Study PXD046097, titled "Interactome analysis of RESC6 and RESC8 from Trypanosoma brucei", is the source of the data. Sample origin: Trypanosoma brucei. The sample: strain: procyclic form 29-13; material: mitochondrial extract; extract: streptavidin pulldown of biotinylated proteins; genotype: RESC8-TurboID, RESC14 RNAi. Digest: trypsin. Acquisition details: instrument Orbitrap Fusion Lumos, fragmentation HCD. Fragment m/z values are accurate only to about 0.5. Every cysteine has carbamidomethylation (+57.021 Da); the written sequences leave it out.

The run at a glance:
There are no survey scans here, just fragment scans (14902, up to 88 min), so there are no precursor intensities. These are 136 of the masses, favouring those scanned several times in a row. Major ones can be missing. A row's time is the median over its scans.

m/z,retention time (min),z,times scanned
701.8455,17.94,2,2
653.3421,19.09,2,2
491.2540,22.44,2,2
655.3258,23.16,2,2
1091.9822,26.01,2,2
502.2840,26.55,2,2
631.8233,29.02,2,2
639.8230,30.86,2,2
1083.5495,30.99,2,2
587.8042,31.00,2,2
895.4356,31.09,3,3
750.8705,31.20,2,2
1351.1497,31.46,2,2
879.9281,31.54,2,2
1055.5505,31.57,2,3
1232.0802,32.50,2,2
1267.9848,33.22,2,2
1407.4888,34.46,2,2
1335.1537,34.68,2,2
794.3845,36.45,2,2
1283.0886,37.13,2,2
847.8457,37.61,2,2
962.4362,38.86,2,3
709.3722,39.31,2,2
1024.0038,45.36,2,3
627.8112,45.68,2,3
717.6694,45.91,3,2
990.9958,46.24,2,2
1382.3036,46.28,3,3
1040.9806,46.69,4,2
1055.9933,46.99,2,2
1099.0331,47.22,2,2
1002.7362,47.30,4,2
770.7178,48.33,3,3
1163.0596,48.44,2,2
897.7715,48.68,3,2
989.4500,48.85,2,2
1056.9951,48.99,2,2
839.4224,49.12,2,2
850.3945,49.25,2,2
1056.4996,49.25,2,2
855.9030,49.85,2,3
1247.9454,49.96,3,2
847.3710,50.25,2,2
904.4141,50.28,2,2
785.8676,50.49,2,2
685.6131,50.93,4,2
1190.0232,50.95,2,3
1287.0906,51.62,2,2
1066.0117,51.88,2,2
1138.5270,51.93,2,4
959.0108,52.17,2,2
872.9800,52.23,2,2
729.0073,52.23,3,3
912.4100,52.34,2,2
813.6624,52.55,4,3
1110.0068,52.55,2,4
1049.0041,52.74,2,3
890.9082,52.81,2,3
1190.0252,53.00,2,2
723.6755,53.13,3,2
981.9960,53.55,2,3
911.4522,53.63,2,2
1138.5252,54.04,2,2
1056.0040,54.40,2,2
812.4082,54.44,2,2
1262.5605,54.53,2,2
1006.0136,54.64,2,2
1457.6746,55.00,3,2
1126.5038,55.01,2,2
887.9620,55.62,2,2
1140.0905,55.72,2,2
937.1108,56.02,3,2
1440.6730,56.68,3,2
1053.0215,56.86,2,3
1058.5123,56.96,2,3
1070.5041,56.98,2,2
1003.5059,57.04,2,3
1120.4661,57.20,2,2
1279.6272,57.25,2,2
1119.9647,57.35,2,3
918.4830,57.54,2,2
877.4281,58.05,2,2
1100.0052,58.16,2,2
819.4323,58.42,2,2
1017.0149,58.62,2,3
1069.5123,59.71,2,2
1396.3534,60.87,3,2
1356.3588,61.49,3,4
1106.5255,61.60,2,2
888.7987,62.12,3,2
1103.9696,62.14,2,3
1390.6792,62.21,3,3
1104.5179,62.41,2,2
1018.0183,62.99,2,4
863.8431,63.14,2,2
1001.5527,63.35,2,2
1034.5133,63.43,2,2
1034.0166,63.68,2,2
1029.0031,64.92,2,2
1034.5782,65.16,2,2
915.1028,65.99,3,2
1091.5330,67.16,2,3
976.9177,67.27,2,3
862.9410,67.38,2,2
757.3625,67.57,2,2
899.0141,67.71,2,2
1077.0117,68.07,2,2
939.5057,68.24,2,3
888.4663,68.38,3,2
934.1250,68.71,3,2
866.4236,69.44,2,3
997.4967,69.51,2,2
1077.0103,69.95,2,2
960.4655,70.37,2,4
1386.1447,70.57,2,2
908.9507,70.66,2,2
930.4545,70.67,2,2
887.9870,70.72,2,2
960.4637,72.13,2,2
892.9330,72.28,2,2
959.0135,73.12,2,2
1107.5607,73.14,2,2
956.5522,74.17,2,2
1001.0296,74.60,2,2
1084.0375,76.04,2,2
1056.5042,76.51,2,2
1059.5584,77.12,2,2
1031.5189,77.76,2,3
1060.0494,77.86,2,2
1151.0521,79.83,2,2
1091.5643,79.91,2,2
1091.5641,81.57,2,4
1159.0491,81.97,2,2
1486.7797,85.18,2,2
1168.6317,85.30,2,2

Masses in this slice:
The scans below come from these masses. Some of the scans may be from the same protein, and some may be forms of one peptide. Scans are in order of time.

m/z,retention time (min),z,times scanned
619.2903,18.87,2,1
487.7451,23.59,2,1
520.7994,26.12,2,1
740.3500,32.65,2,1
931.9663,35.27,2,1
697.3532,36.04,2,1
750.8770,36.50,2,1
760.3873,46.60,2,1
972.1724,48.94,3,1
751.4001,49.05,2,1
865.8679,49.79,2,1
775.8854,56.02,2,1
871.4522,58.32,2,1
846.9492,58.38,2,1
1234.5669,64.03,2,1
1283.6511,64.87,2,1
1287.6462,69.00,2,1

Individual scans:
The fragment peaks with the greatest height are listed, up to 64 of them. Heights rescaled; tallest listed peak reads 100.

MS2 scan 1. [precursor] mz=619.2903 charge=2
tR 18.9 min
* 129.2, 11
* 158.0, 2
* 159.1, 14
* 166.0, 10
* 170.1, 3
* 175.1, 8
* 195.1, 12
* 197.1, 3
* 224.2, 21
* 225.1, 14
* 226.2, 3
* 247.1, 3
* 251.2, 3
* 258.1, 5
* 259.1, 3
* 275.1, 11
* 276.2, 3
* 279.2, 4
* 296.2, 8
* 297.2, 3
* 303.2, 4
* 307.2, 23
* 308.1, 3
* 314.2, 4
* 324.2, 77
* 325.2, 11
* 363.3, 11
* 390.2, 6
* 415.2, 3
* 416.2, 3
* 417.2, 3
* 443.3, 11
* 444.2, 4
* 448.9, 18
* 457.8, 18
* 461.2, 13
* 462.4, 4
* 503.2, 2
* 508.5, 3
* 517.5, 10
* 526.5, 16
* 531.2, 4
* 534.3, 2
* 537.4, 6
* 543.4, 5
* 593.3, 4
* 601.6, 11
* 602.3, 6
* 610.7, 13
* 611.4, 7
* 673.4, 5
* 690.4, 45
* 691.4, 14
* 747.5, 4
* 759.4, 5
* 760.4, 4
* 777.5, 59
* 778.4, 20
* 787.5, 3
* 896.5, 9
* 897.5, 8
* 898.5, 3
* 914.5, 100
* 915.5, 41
Fragment annotation: 175.1: y1, 276.2: y2, 363.3: y3, 593.3: y5, 690.4: y6, 777.5: y7, 914.5: y8, 457.8: y8 2+, 526.5: y9 2+, 324.2: b2, 461.2: b3, 158.0: y1-NH3, 258.1: y2-H2O, 673.4: y6-NH3, 759.4: y7-H2O, 896.5: y8-H2O, 448.9: y8-H2O 2+, 517.5: y9-H2O 2+, 307.2: b2-NH3, 443.3: b3-H2O, 296.2: a2, 462.4: b3 M+1, 691.4: y6 M+1, 778.4: y7 M+1, 915.5: y8 M+1
Likeliest peptide: WHHSPTESTR
Probability: 0.99
Competing matches: none
From: GTP-binding protein, putative (Tb10.6k15.3230, Q38AM0)

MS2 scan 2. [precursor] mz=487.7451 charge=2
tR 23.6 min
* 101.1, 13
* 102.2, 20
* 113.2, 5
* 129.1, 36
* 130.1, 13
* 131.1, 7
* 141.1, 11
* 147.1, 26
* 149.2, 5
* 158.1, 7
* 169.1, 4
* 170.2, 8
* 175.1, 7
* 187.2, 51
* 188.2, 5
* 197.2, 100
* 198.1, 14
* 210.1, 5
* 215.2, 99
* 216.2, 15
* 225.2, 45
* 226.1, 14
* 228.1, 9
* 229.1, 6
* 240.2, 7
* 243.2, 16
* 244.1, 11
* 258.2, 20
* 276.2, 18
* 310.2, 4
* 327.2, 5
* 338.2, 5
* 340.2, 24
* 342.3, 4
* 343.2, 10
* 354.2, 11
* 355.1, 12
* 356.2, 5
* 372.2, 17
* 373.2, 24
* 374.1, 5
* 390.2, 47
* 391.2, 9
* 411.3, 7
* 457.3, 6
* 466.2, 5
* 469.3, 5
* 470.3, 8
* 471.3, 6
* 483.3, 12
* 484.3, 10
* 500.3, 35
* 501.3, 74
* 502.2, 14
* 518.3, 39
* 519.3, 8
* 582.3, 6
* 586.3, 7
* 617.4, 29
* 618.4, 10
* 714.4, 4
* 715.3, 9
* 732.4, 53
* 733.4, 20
Fragment annotation: 147.1: y1, 276.2: y2, 390.2: y3, 518.3: y4, 617.4: y5, 732.4: y6, 243.2: b2, 457.3: b4, 129.1: y1-H2O, 258.2: y2-H2O, 372.2: y3-H2O, 373.2: y3-NH3, 501.3: y4-NH3, 714.4: y6-H2O, 715.3: y6-NH3, 225.2: b2-H2O, 340.2: b3-H2O, 102.2: a1, 215.2: a2, 374.1: y3-NH3 M+1, 391.2: y3 M+1, 502.2: y4-NH3 M+1, 519.3: y4 M+1, 618.4: y5 M+1, 733.4: y6 M+1
Likeliest peptide: ELDVQNEK
Probability: 0.99
Competing matches: none
From: Flagellar attachment zone protein 1 conserved domain-containing protein (Tb07.28B13.760, Q57WE8)

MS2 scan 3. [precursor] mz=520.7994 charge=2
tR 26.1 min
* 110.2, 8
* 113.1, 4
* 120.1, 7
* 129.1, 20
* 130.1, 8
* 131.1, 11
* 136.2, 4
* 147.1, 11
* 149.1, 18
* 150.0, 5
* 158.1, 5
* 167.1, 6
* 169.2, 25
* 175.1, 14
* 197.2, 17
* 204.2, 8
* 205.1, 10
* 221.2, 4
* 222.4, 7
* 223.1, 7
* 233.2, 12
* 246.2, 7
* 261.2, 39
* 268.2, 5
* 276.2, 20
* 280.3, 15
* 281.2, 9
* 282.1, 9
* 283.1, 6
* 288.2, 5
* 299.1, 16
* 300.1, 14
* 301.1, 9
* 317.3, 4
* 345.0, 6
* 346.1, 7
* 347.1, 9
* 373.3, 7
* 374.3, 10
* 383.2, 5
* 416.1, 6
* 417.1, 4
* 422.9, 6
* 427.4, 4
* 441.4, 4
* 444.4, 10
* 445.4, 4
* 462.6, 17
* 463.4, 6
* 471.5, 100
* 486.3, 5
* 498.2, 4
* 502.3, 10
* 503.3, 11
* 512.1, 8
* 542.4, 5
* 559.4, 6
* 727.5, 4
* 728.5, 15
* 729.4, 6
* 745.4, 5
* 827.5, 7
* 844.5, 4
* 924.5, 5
Fragment annotation: 175.1: y1, 288.2: y2, 444.4: y3, 559.4: y4, 280.3: y4 2+, 745.4: y6, 373.3: y6 2+, 844.5: y7, 422.9: y7 2+, 471.5: y8 2+, 197.2: b2, 158.1: y1-NH3, 542.4: y4-NH3, 727.5: y6-H2O, 728.5: y6-NH3, 827.5: y7-NH3, 924.5: y8-NH3, 169.2: a2, 268.2: a3, 445.4: y3 M+1, 729.4: y6-NH3 M+1
Likeliest peptide: VPVADDRLR
Probability: 0.99
Competing matches: none
From: GTP binding protein, putative (28H13.470, Q586V0)

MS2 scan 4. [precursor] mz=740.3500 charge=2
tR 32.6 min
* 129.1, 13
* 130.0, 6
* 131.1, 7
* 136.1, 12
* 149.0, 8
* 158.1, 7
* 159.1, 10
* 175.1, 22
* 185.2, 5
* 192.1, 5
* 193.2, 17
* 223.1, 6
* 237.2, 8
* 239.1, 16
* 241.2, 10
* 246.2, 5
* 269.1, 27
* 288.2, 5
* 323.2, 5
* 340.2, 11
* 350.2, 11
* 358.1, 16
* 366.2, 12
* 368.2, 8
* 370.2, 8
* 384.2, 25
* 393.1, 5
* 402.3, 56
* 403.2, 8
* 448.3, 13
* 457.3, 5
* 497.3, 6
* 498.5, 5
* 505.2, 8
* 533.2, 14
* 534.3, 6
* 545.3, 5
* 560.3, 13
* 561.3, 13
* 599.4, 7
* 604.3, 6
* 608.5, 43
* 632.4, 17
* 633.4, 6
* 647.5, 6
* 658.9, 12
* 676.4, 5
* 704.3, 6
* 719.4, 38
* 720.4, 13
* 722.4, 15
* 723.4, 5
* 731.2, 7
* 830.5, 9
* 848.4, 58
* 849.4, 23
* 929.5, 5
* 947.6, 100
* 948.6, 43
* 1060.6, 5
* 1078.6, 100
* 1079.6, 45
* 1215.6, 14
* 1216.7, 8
Fragment annotation: 175.1: y1, 448.3: y4, 561.3: y5, 719.4: y7, 947.6: y9, 1078.6: y10, 1215.6: y11, 608.5: y11 2+, 658.9: y12 2+, 402.3: b3, 533.2: b4, 545.3: b10 2+, 158.1: y1-NH3, 929.5: y9-H2O, 1060.6: y10-H2O, 599.4: y11-H2O 2+, 384.2: b3-H2O, 237.2: a2, 505.2: a4, 604.3: a5, 632.4: y6 or b5, 830.5: y8-H2O or b7-H2O, 848.4: y8 or b7, 403.2: b3 M+1, 534.3: b4 M+1, 720.4: y7 M+1, 948.6: y9 M+1, 1079.6: y10 M+1, 1216.7: y11 M+1
Likeliest peptide: YTHMVESALGSER
Probability: 0.99
Competing matches: none
From: GTP binding protein, putative (28H13.470, Q586V0)

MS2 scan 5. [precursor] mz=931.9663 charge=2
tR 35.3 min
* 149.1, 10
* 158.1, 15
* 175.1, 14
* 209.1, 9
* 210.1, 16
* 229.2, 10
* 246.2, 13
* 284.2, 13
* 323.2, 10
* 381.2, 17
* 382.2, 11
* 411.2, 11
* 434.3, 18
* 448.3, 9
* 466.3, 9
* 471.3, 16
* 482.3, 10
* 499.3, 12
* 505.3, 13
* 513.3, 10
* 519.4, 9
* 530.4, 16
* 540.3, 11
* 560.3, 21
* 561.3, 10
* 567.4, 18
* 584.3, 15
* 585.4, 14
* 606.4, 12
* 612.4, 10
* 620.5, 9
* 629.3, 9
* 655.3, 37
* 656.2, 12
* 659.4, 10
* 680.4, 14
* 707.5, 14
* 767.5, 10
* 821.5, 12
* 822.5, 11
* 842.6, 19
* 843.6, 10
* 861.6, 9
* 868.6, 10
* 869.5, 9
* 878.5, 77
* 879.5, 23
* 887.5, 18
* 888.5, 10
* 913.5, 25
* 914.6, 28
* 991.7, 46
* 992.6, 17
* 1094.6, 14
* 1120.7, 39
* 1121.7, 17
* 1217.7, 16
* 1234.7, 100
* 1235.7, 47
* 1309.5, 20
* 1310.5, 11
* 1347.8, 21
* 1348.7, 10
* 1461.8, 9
Fragment annotation: 175.1: y1, 434.3: y4, 505.3: y5, 606.4: y6, 707.5: y7, 821.5: y8, 878.5: y9, 991.7: y10, 1120.7: y11, 1234.7: y12, 1347.8: y13, 1461.8: y14, 629.3: b6, 499.3: b5-NH3, 612.4: b6-NH3, 879.5: y9 M+1, 992.6: y10 M+1, 1121.7: y11 M+1, 1235.7: y12 M+1, 1348.7: y13 M+1
Likeliest peptide: VSTNNINELGNTTATASR
Probability: 0.99
Competing matches: none
From: Uncharacterized protein (Tb09.211.2010, Q38DV3)

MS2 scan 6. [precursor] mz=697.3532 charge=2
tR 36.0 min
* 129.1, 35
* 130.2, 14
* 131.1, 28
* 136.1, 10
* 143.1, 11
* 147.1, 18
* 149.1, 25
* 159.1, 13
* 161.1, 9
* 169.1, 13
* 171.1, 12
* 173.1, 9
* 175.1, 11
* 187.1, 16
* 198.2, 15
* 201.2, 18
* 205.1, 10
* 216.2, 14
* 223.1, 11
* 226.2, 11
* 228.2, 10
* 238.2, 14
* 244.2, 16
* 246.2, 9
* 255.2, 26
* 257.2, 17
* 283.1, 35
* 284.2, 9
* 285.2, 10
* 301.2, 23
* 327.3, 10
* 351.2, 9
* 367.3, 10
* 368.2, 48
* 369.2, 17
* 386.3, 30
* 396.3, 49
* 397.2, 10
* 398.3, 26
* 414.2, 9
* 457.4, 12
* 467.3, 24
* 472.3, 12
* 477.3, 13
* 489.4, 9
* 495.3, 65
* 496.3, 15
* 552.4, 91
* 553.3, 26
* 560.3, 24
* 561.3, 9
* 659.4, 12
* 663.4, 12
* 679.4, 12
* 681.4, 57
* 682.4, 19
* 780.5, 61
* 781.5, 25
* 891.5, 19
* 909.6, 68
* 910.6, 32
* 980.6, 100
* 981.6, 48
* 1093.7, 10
Fragment annotation: 147.1: y1, 398.3: y4, 495.3: y5, 552.4: y6, 681.4: y7, 780.5: y8, 909.6: y9, 980.6: y10, 1093.7: y11, 187.1: b2, 414.2: b5, 129.1: y1-H2O, 477.3: y5-H2O, 663.4: y7-H2O, 891.5: y9-H2O, 169.1: b2-H2O, 396.3: b5-H2O, 467.3: b6-H2O, 159.1: a2, 216.2: a3, 386.3: a5, 457.4: a6, 226.2: b3-H2O or y2-H2O, 244.2: b3 or y2, 283.1: b4-H2O or y3-H2O, 301.2: b4 or y3, 397.2: b5-H2O M+1, 496.3: y5 M+1, 553.3: y6 M+1, 682.4: y7 M+1, 781.5: y8 M+1, 910.6: y9 M+1, 981.6: y10 M+1
Likeliest peptide: EGGGLAEVEGPPGPK
Probability: 0.99
Competing matches: none
From: Uncharacterized protein (Tb04.2H8.690, Q583Y4)

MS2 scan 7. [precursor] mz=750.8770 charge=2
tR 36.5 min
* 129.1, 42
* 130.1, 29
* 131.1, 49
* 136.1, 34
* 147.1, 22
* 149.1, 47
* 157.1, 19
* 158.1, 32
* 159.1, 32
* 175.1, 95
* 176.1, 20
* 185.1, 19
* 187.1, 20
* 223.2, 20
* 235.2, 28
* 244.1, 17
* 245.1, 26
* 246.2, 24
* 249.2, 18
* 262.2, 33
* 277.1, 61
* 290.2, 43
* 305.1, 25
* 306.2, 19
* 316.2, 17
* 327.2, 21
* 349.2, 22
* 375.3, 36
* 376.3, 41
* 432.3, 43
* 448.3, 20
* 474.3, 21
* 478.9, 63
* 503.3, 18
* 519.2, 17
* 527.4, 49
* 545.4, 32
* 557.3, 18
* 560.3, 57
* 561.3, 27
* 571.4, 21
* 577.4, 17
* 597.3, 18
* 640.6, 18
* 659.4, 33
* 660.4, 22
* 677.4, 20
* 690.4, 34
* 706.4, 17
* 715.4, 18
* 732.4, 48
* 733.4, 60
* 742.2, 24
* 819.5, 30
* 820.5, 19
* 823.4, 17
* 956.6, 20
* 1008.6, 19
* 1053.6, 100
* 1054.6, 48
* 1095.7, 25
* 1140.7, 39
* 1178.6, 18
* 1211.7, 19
Fragment annotation: 175.1: y1, 349.2: y3, 577.4: y5, 690.4: y6, 819.5: y7, 956.6: y8, 478.9: y8 2+, 1053.6: y9, 1140.7: y10, 1211.7: y11, 715.4: y13 2+, 290.2: b3, 545.4: b6, 157.1: y1-H2O, 244.1: y2-H2O, 245.1: y2-NH3, 262.2: y2 or a3, 448.3: b5 or y4, 527.4: y9 2+ or b10 2+, 742.2: prec-H2O 2+, 820.5: y7 M+1, 1054.6: y9 M+1
Likeliest peptide: AAFASPHELEVSSR
Probability: 0.99
Competing matches: none
From: Dihydrolipoamide dehydrogenase, point mutation (Tb08.10K10.200, Q57YU0)

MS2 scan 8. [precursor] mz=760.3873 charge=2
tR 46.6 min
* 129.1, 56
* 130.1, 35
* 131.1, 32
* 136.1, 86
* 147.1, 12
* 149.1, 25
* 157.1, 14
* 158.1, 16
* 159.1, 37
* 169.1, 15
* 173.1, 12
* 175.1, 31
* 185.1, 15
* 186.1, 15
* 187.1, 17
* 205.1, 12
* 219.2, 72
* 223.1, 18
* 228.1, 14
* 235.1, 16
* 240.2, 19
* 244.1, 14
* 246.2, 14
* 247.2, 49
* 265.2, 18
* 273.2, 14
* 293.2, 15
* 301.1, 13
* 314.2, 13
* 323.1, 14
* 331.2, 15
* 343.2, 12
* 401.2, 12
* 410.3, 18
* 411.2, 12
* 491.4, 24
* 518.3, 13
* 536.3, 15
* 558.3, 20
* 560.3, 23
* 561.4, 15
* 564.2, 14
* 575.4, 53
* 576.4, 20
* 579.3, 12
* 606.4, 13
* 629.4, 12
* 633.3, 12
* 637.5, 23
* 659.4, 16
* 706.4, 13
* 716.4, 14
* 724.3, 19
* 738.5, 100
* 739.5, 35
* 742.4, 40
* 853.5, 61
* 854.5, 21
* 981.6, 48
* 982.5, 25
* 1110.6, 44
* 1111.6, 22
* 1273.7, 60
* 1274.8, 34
Fragment annotation: 175.1: y1, 331.2: y3, 575.4: y5, 738.5: y6, 853.5: y7, 981.6: y8, 491.4: y8 2+, 1110.6: y9, 1273.7: y10, 637.5: y10 2+, 247.2: b2, 410.3: b3, 157.1: y1-H2O, 314.2: y3-NH3, 558.3: y5-NH3, 219.2: a2, 136.1: immonium Y, 576.4: y5 M+1, 739.5: y6 M+1, 854.5: y7 M+1, 982.5: y8 M+1, 1111.6: y9 M+1, 1274.8: y10 M+1
Likeliest peptide: FVYEKDYPFGVR
Probability: 0.99
Competing matches: none
From: Uncharacterized protein (Tb04.2H8.690, Q583Y4)

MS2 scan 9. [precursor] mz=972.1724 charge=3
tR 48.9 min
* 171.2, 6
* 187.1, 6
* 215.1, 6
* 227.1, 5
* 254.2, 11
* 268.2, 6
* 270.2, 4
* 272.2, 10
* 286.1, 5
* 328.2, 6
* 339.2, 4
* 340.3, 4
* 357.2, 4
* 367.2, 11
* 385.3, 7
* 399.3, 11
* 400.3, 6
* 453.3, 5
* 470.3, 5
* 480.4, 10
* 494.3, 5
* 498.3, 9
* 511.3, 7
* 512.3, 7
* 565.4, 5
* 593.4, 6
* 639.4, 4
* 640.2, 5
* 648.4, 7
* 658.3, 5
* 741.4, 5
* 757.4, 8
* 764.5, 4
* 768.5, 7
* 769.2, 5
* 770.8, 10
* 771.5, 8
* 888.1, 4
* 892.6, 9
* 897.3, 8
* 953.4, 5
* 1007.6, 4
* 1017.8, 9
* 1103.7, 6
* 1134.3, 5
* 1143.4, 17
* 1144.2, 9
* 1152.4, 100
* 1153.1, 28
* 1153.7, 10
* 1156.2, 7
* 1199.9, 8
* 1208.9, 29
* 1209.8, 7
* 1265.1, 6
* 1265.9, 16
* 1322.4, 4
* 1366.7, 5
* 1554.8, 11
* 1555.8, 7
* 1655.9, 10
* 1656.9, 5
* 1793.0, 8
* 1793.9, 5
Fragment annotation: 565.4: y4, 764.5: y6, 892.6: y7, 1007.6: y8, 1366.7: y11, 1554.8: y13, 1655.9: y14, 1793.0: y15, 897.3: y15 2+, 1017.8: y17 2+, 1152.4: y20 2+, 1208.9: y21 2+, 1265.1: y22 2+, 171.2: b2, 272.2: b3, 385.3: b4, 498.3: b5, 888.1: y15-H2O 2+, 254.2: b3-H2O, 367.2: b4-H2O, 480.4: b5-H2O, 593.4: b6-H2O, 1555.8: y13 M+1, 1656.9: y14 M+1, 1793.9: y15 M+1
Likeliest peptide: VATILLPGDLQHTSTTEEDKAQQYVR picked at isotope +1
Probability: 0.85
Competing matches: none
From: Uncharacterized protein (Tb04.2H8.690, Q583Y4)

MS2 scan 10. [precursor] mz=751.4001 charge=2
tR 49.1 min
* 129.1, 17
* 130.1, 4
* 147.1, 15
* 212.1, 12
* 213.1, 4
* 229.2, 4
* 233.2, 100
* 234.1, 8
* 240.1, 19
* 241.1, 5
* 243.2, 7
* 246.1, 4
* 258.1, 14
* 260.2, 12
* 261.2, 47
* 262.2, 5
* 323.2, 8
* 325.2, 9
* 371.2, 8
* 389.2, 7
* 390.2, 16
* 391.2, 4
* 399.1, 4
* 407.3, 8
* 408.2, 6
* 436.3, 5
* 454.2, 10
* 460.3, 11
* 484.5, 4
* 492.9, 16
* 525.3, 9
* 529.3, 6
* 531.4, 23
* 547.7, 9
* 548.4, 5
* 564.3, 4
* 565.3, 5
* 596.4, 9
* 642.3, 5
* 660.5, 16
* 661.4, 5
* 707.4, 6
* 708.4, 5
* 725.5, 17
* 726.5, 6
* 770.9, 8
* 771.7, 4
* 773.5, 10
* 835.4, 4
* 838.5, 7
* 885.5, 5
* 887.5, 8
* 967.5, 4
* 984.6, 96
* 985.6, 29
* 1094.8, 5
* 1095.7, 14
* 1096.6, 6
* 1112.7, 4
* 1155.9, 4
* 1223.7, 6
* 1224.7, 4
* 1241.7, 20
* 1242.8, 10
Fragment annotation: 147.1: y1, 260.2: y2, 389.2: y3, 460.3: y4, 531.4: y5, 660.5: y6, 773.5: y7, 887.5: y8, 984.6: y9, 492.9: y9 2+, 1112.7: y10, 1241.7: y11, 261.2: b2, 390.2: b3, 129.1: y1-H2O, 371.2: y3-H2O, 642.3: y6-H2O, 967.5: y9-NH3, 1223.7: y11-H2O, 233.2: a2, 1095.7: b10-H2O or y10-NH3, 391.2: b3 M+1, 661.4: y6 M+1, 985.6: y9 M+1, 1242.8: y11 M+1
Likeliest peptide: FIEQPNLEAAELK
Probability: 0.99
Competing matches: none
From: GTP binding protein, putative (28H13.470, Q586V0)

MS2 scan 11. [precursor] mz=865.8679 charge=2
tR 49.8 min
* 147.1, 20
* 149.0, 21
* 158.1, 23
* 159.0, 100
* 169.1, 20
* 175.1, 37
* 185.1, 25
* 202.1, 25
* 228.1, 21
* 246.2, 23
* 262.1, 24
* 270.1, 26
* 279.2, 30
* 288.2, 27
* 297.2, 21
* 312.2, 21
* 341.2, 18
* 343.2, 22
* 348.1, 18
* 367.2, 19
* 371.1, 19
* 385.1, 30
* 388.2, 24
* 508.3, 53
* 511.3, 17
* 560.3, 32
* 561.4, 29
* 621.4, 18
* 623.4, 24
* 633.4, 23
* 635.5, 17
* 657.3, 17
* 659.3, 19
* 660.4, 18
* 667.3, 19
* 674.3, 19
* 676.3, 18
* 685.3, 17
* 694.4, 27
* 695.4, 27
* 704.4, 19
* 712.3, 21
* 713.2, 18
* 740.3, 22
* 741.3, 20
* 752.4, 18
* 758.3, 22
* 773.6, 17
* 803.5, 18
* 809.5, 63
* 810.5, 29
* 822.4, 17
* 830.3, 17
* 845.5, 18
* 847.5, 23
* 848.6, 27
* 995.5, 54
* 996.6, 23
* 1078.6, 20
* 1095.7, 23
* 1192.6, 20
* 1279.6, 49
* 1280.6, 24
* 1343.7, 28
Fragment annotation: 175.1: y1, 288.2: y2, 508.3: y4, 623.4: y5, 752.4: y6, 809.5: y7, 995.5: y8, 1343.7: y11, 202.1: b2, 388.2: b3, 158.1: y1-NH3, 185.1: b2-NH3, 371.1: b3-NH3, 159.0: immonium W, 810.5: y7 M+1, 996.6: y8 M+1
Likeliest peptide: NSWSNM[Oxidation]WGEDGYIR
Probability: 0.99
Competing matches: none
From: Cysteine proteinase (P14658)

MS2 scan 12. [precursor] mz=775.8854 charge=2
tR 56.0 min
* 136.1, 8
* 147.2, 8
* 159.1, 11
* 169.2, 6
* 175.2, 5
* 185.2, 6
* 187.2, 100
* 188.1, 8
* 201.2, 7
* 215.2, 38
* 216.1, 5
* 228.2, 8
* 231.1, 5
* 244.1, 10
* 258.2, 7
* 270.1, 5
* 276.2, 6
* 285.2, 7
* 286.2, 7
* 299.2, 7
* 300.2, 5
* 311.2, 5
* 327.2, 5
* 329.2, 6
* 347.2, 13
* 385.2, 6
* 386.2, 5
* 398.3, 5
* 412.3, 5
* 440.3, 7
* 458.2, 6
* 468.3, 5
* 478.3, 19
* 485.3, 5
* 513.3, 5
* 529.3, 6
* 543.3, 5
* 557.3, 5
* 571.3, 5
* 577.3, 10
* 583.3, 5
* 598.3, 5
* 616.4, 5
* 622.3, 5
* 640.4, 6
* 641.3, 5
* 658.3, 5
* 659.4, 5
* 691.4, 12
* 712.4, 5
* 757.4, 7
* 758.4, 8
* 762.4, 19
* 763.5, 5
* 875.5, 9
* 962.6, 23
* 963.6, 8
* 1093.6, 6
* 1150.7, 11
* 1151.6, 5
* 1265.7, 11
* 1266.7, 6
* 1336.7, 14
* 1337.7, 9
Fragment annotation: 147.2: y1, 276.2: y2, 347.2: y3, 478.3: y4, 577.3: y5, 691.4: y6, 762.4: y7, 875.5: y8, 962.6: y9, 1093.6: y10, 1150.7: y11, 1265.7: y12, 1336.7: y13, 215.2: b2, 286.2: b3, 458.2: b5, 329.2: y3-H2O, 440.3: b5-H2O, 571.3: b6-H2O, 658.3: b7-H2O, 187.2: a2, 763.5: y7 M+1, 963.6: y9 M+1, 1151.6: y11 M+1, 1266.7: y12 M+1, 1337.7: y13 M+1
Likeliest peptide: TLADGMSLANVMAEK
Probability: 0.99
Competing matches: none
From: Mitochondrial SSU ribosomal protein (Tb11.02.0130, Q386Q7)

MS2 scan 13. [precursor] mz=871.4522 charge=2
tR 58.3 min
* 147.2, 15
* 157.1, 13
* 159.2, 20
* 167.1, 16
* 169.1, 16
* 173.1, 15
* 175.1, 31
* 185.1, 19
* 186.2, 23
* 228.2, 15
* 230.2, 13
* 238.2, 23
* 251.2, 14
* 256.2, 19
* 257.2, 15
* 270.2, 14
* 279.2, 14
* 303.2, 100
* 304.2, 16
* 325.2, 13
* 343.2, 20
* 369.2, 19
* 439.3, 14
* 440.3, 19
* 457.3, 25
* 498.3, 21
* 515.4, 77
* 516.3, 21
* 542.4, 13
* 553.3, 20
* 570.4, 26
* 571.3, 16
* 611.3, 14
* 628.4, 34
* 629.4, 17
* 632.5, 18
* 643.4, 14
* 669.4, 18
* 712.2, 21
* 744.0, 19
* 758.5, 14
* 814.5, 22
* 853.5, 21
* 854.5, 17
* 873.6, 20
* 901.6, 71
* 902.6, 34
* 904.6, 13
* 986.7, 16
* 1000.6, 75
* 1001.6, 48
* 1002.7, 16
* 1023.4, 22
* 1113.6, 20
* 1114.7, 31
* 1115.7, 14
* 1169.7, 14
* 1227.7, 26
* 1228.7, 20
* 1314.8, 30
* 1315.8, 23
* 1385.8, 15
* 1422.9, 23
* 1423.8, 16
Fragment annotation: 175.1: y1, 303.2: y2, 628.4: y5, 814.5: y6, 901.6: y7, 1000.6: y8, 1113.6: y9, 1314.8: y11, 1385.8: y12, 173.1: b2, 270.2: b3, 1114.7: b11, 157.1: y1-H2O, 611.3: b7-H2O, 1422.9: b14-NH3, 498.3: y4-NH3 or b6-NH3, 515.4: y4 or b6, 1227.7: y10 or b12, 159.2: immonium W, 902.6: y7 M+1, 1001.6: y8 M+1, 1115.7: b11 M+1, 1315.8: y11 M+1, 1423.8: b14-NH3 M+1
Likeliest peptide: ATPSASNIVSWLPDQR
Probability: 0.99
Competing matches: none
From: RNase III domain-containing protein (Tb11.46.0012, Q386W4)

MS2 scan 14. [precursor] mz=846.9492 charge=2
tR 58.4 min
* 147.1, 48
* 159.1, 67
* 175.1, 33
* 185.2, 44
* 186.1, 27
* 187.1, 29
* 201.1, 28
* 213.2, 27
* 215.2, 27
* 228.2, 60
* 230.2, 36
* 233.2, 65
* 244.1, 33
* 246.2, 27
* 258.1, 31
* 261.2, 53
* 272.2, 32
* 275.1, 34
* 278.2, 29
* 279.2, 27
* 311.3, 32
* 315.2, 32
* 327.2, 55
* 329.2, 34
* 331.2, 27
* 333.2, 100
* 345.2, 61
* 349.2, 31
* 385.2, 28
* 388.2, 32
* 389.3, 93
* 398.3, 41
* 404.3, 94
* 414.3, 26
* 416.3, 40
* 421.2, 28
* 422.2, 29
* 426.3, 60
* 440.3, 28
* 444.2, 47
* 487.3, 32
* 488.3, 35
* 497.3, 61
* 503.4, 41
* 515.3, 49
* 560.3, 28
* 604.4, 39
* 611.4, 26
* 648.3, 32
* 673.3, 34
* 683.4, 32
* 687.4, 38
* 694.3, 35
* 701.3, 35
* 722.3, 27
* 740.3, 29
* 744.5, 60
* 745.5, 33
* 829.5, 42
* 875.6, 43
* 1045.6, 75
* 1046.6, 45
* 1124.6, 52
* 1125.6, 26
Fragment annotation: 147.1: y1, 349.2: y3, 687.4: y6, 744.5: y7, 875.6: y8, 1045.6: y10, 261.2: b2, 421.2: b3, 648.3: b5, 331.2: y3-H2O, 233.2: a2, 745.5: y7 M+1, 1046.6: y10 M+1
Likeliest peptide: LFCNIGLMGPQITTK
Probability: 0.99
Competing matches: none
From: Uncharacterized protein (Tb11.01.2920, Q383G5)

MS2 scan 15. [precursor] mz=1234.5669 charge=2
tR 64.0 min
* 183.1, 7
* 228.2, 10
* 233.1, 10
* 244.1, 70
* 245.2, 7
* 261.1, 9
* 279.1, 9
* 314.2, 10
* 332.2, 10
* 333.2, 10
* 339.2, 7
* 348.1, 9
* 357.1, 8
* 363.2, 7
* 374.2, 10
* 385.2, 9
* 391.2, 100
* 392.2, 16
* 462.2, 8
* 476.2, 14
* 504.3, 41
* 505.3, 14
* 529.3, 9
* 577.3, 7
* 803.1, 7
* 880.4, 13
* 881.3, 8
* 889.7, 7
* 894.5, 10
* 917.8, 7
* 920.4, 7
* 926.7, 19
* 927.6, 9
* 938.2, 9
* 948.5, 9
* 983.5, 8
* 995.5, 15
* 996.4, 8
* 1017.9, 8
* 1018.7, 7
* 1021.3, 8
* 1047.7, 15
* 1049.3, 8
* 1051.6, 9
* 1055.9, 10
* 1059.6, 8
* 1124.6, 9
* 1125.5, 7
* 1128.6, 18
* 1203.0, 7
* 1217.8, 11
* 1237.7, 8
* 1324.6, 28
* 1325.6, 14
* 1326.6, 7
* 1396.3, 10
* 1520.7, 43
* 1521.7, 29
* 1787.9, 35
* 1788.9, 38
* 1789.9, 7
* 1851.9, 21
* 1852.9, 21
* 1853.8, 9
Fragment annotation: 462.2: y3, 577.3: y4, 880.4: y7, 995.5: y8, 1124.6: y9, 1237.7: y10, 1324.6: y11, 1520.7: y13, 1851.9: y16, 926.7: y16 2+, 244.1: b2, 391.2: b3, 504.3: b4, 948.5: b8, 374.2: b3-NH3, 363.2: a3, 476.2: a4, 920.4: a8, 392.2: b3 M+1, 505.3: b4 M+1, 881.3: y7 M+1, 996.4: y8 M+1, 1125.5: y9 M+1, 1325.6: y11 M+1, 1521.7: y13 M+1, 1852.9: y16 M+1
Likeliest peptide: DQFILPSM[Oxidation]PVSLEDSSEDWEK
Probability: 0.99
Competing matches: none
From: Uncharacterized protein (Tb04.2H8.690, Q583Y4)

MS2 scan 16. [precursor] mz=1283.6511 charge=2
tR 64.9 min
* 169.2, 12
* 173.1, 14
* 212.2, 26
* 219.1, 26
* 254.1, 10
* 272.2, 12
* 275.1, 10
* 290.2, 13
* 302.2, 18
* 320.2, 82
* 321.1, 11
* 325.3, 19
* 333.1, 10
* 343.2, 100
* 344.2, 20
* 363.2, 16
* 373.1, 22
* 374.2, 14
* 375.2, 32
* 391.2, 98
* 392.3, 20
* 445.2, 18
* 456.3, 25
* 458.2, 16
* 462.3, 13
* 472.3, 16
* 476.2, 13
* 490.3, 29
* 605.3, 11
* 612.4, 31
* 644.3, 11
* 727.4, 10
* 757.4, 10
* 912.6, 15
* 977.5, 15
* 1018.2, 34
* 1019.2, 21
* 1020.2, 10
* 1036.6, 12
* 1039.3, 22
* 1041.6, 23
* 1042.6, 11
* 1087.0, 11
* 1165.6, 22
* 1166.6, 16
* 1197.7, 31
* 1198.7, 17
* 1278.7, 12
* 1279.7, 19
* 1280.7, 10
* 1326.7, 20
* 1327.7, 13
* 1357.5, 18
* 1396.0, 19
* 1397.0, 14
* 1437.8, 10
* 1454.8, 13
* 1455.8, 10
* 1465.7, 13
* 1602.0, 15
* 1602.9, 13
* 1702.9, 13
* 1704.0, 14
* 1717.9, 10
Fragment annotation: 343.2: y3, 456.3: y4, 612.4: y6, 727.4: y7, 912.6: y9, 1041.6: y10, 1197.7: y12, 1326.7: y13, 1454.8: y14, 1602.0: y15, 1702.9: y16, 1039.3: y19 2+, 173.1: b2, 320.2: b3, 391.2: b4, 490.3: b5, 325.3: y3-H2O, 302.2: b3-H2O, 373.1: b4-H2O, 472.3: b5-H2O, 363.2: a4, 462.3: a5, 392.3: b4 M+1, 1042.6: y10 M+1, 1198.7: y12 M+1, 1327.7: y13 M+1, 1455.8: y14 M+1, 1602.9: y15 M+1, 1704.0: y16 M+1
Likeliest peptide: TAFAVPNYTFQEGVENADGVIPVK
Probability: 0.99
Competing matches: none
From: Uncharacterized protein (Tb04.2H8.690, Q583Y4)

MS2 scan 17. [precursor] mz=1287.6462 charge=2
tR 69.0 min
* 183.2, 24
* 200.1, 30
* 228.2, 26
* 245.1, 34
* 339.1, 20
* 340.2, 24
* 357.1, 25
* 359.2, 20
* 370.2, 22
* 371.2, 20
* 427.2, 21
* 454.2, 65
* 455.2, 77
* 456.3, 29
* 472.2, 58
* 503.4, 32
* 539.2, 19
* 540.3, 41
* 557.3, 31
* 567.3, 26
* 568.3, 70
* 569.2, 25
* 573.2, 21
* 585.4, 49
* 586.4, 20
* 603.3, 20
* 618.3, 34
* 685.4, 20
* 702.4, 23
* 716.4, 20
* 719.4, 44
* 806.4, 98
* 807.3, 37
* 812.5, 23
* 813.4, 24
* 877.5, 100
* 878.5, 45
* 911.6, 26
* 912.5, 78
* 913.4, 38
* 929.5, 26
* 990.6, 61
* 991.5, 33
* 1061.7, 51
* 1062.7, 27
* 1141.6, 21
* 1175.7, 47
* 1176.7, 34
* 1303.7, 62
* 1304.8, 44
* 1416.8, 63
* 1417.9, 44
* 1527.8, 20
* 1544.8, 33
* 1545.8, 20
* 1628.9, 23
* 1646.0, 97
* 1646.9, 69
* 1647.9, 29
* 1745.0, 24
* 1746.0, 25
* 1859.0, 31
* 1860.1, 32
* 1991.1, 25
Fragment annotation: 503.4: y4, 618.3: y5, 719.4: y6, 806.4: y7, 877.5: y8, 990.6: y9, 1061.7: y10, 1175.7: y11, 1303.7: y12, 1416.8: y13, 1544.8: y14, 1646.0: y15, 1745.0: y16, 1859.0: y17, 228.2: b2, 357.1: b3, 472.2: b4, 585.4: b5, 716.4: b6, 929.5: b8, 370.2: y3-H2O, 702.4: y6-NH3, 1527.8: y14-NH3, 1628.9: y15-NH3, 339.1: b3-H2O, 340.2: b3-NH3, 454.2: b4-H2O, 455.2: b4-NH3, 567.3: b5-H2O, 568.3: b5-NH3, 812.5: b7-H2O, 813.4: b7-NH3, 911.6: b8-H2O, 912.5: b8-NH3, 1141.6: b10-NH3, 200.1: a2, 557.3: a5, 456.3: b4-NH3 M+1, 569.2: b5-NH3 M+1, 586.4: b5 M+1, 807.3: y7 M+1, 878.5: y8 M+1, 913.4: b8-NH3 M+1, 991.5: y9 M+1, 1062.7: y10 M+1, 1176.7: y11 M+1, 1304.8: y12 M+1, 1417.9: y13 M+1, 1545.8: y14 M+1, 1646.9: y15 M+1, 1746.0: y16 M+1, 1860.1: y17 M+1
Likeliest peptide: QVEDIMNVTQIQNALASTDDQIK
Probability: 0.99
Competing matches: none
From: 73 kDa paraflagellar rod protein (PFRC, Q26789)

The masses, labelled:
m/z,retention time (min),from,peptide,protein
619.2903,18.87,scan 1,WHHSPTESTR,"GTP-binding protein, putative (Q38AM0)"
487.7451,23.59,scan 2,ELDVQNEK,Tb07.28B13.760
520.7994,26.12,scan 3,VPVADDRLR,28H13.470
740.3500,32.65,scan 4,YTHMVESALGSER,28H13.470
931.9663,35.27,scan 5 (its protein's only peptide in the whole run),VSTNNINELGNTTATASR,Uncharacterized protein (Q38DV3) (rests on one peptide)
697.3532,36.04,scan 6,EGGGLAEVEGPPGPK,Tb04.2H8.690
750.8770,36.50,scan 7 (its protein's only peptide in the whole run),AAFASPHELEVSSR,Tb08.10K10.200 (rests on one peptide)
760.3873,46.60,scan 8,FVYEKDYPFGVR,Tb04.2H8.690
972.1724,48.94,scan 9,VATILLPGDLQHTSTTEEDKAQQYVR picked at isotope +1,Tb04.2H8.690
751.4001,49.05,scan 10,FIEQPNLEAAELK,28H13.470
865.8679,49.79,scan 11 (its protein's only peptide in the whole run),NSWSNM[Oxidation]WGEDGYIR,Cysteine proteinase (P14658) (rests on one peptide)
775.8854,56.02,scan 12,TLADGMSLANVMAEK,Mitochondrial SSU ribosomal protein (Q386Q7)
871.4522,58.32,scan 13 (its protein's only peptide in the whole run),ATPSASNIVSWLPDQR,RNase III domain-containing protein (Q386W4) (rests on one peptide)
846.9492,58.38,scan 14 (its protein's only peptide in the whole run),LFCNIGLMGPQITTK,Uncharacterized protein (Q383G5) (rests on one peptide)
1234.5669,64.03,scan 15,DQFILPSM[Oxidation]PVSLEDSSEDWEK,Tb04.2H8.690
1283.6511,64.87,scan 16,TAFAVPNYTFQEGVENADGVIPVK,Tb04.2H8.690
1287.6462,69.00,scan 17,QVEDIMNVTQIQNALASTDDQIK,PFRC

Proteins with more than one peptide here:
- Scans 3, 4 and 10: 3 peptides of GTP binding protein, putative (28H13.470, Q586V0). These scans cover residues 53-61, 223-235 and 331-343 of its 367 residues.
- Scans 6, 8, 9, 15 and 16: 5 peptides of Uncharacterized protein (Tb04.2H8.690, Q583Y4). These scans cover residues 112-132, 168-182, 319-344, 346-357 and 410-433 of its 448 residues.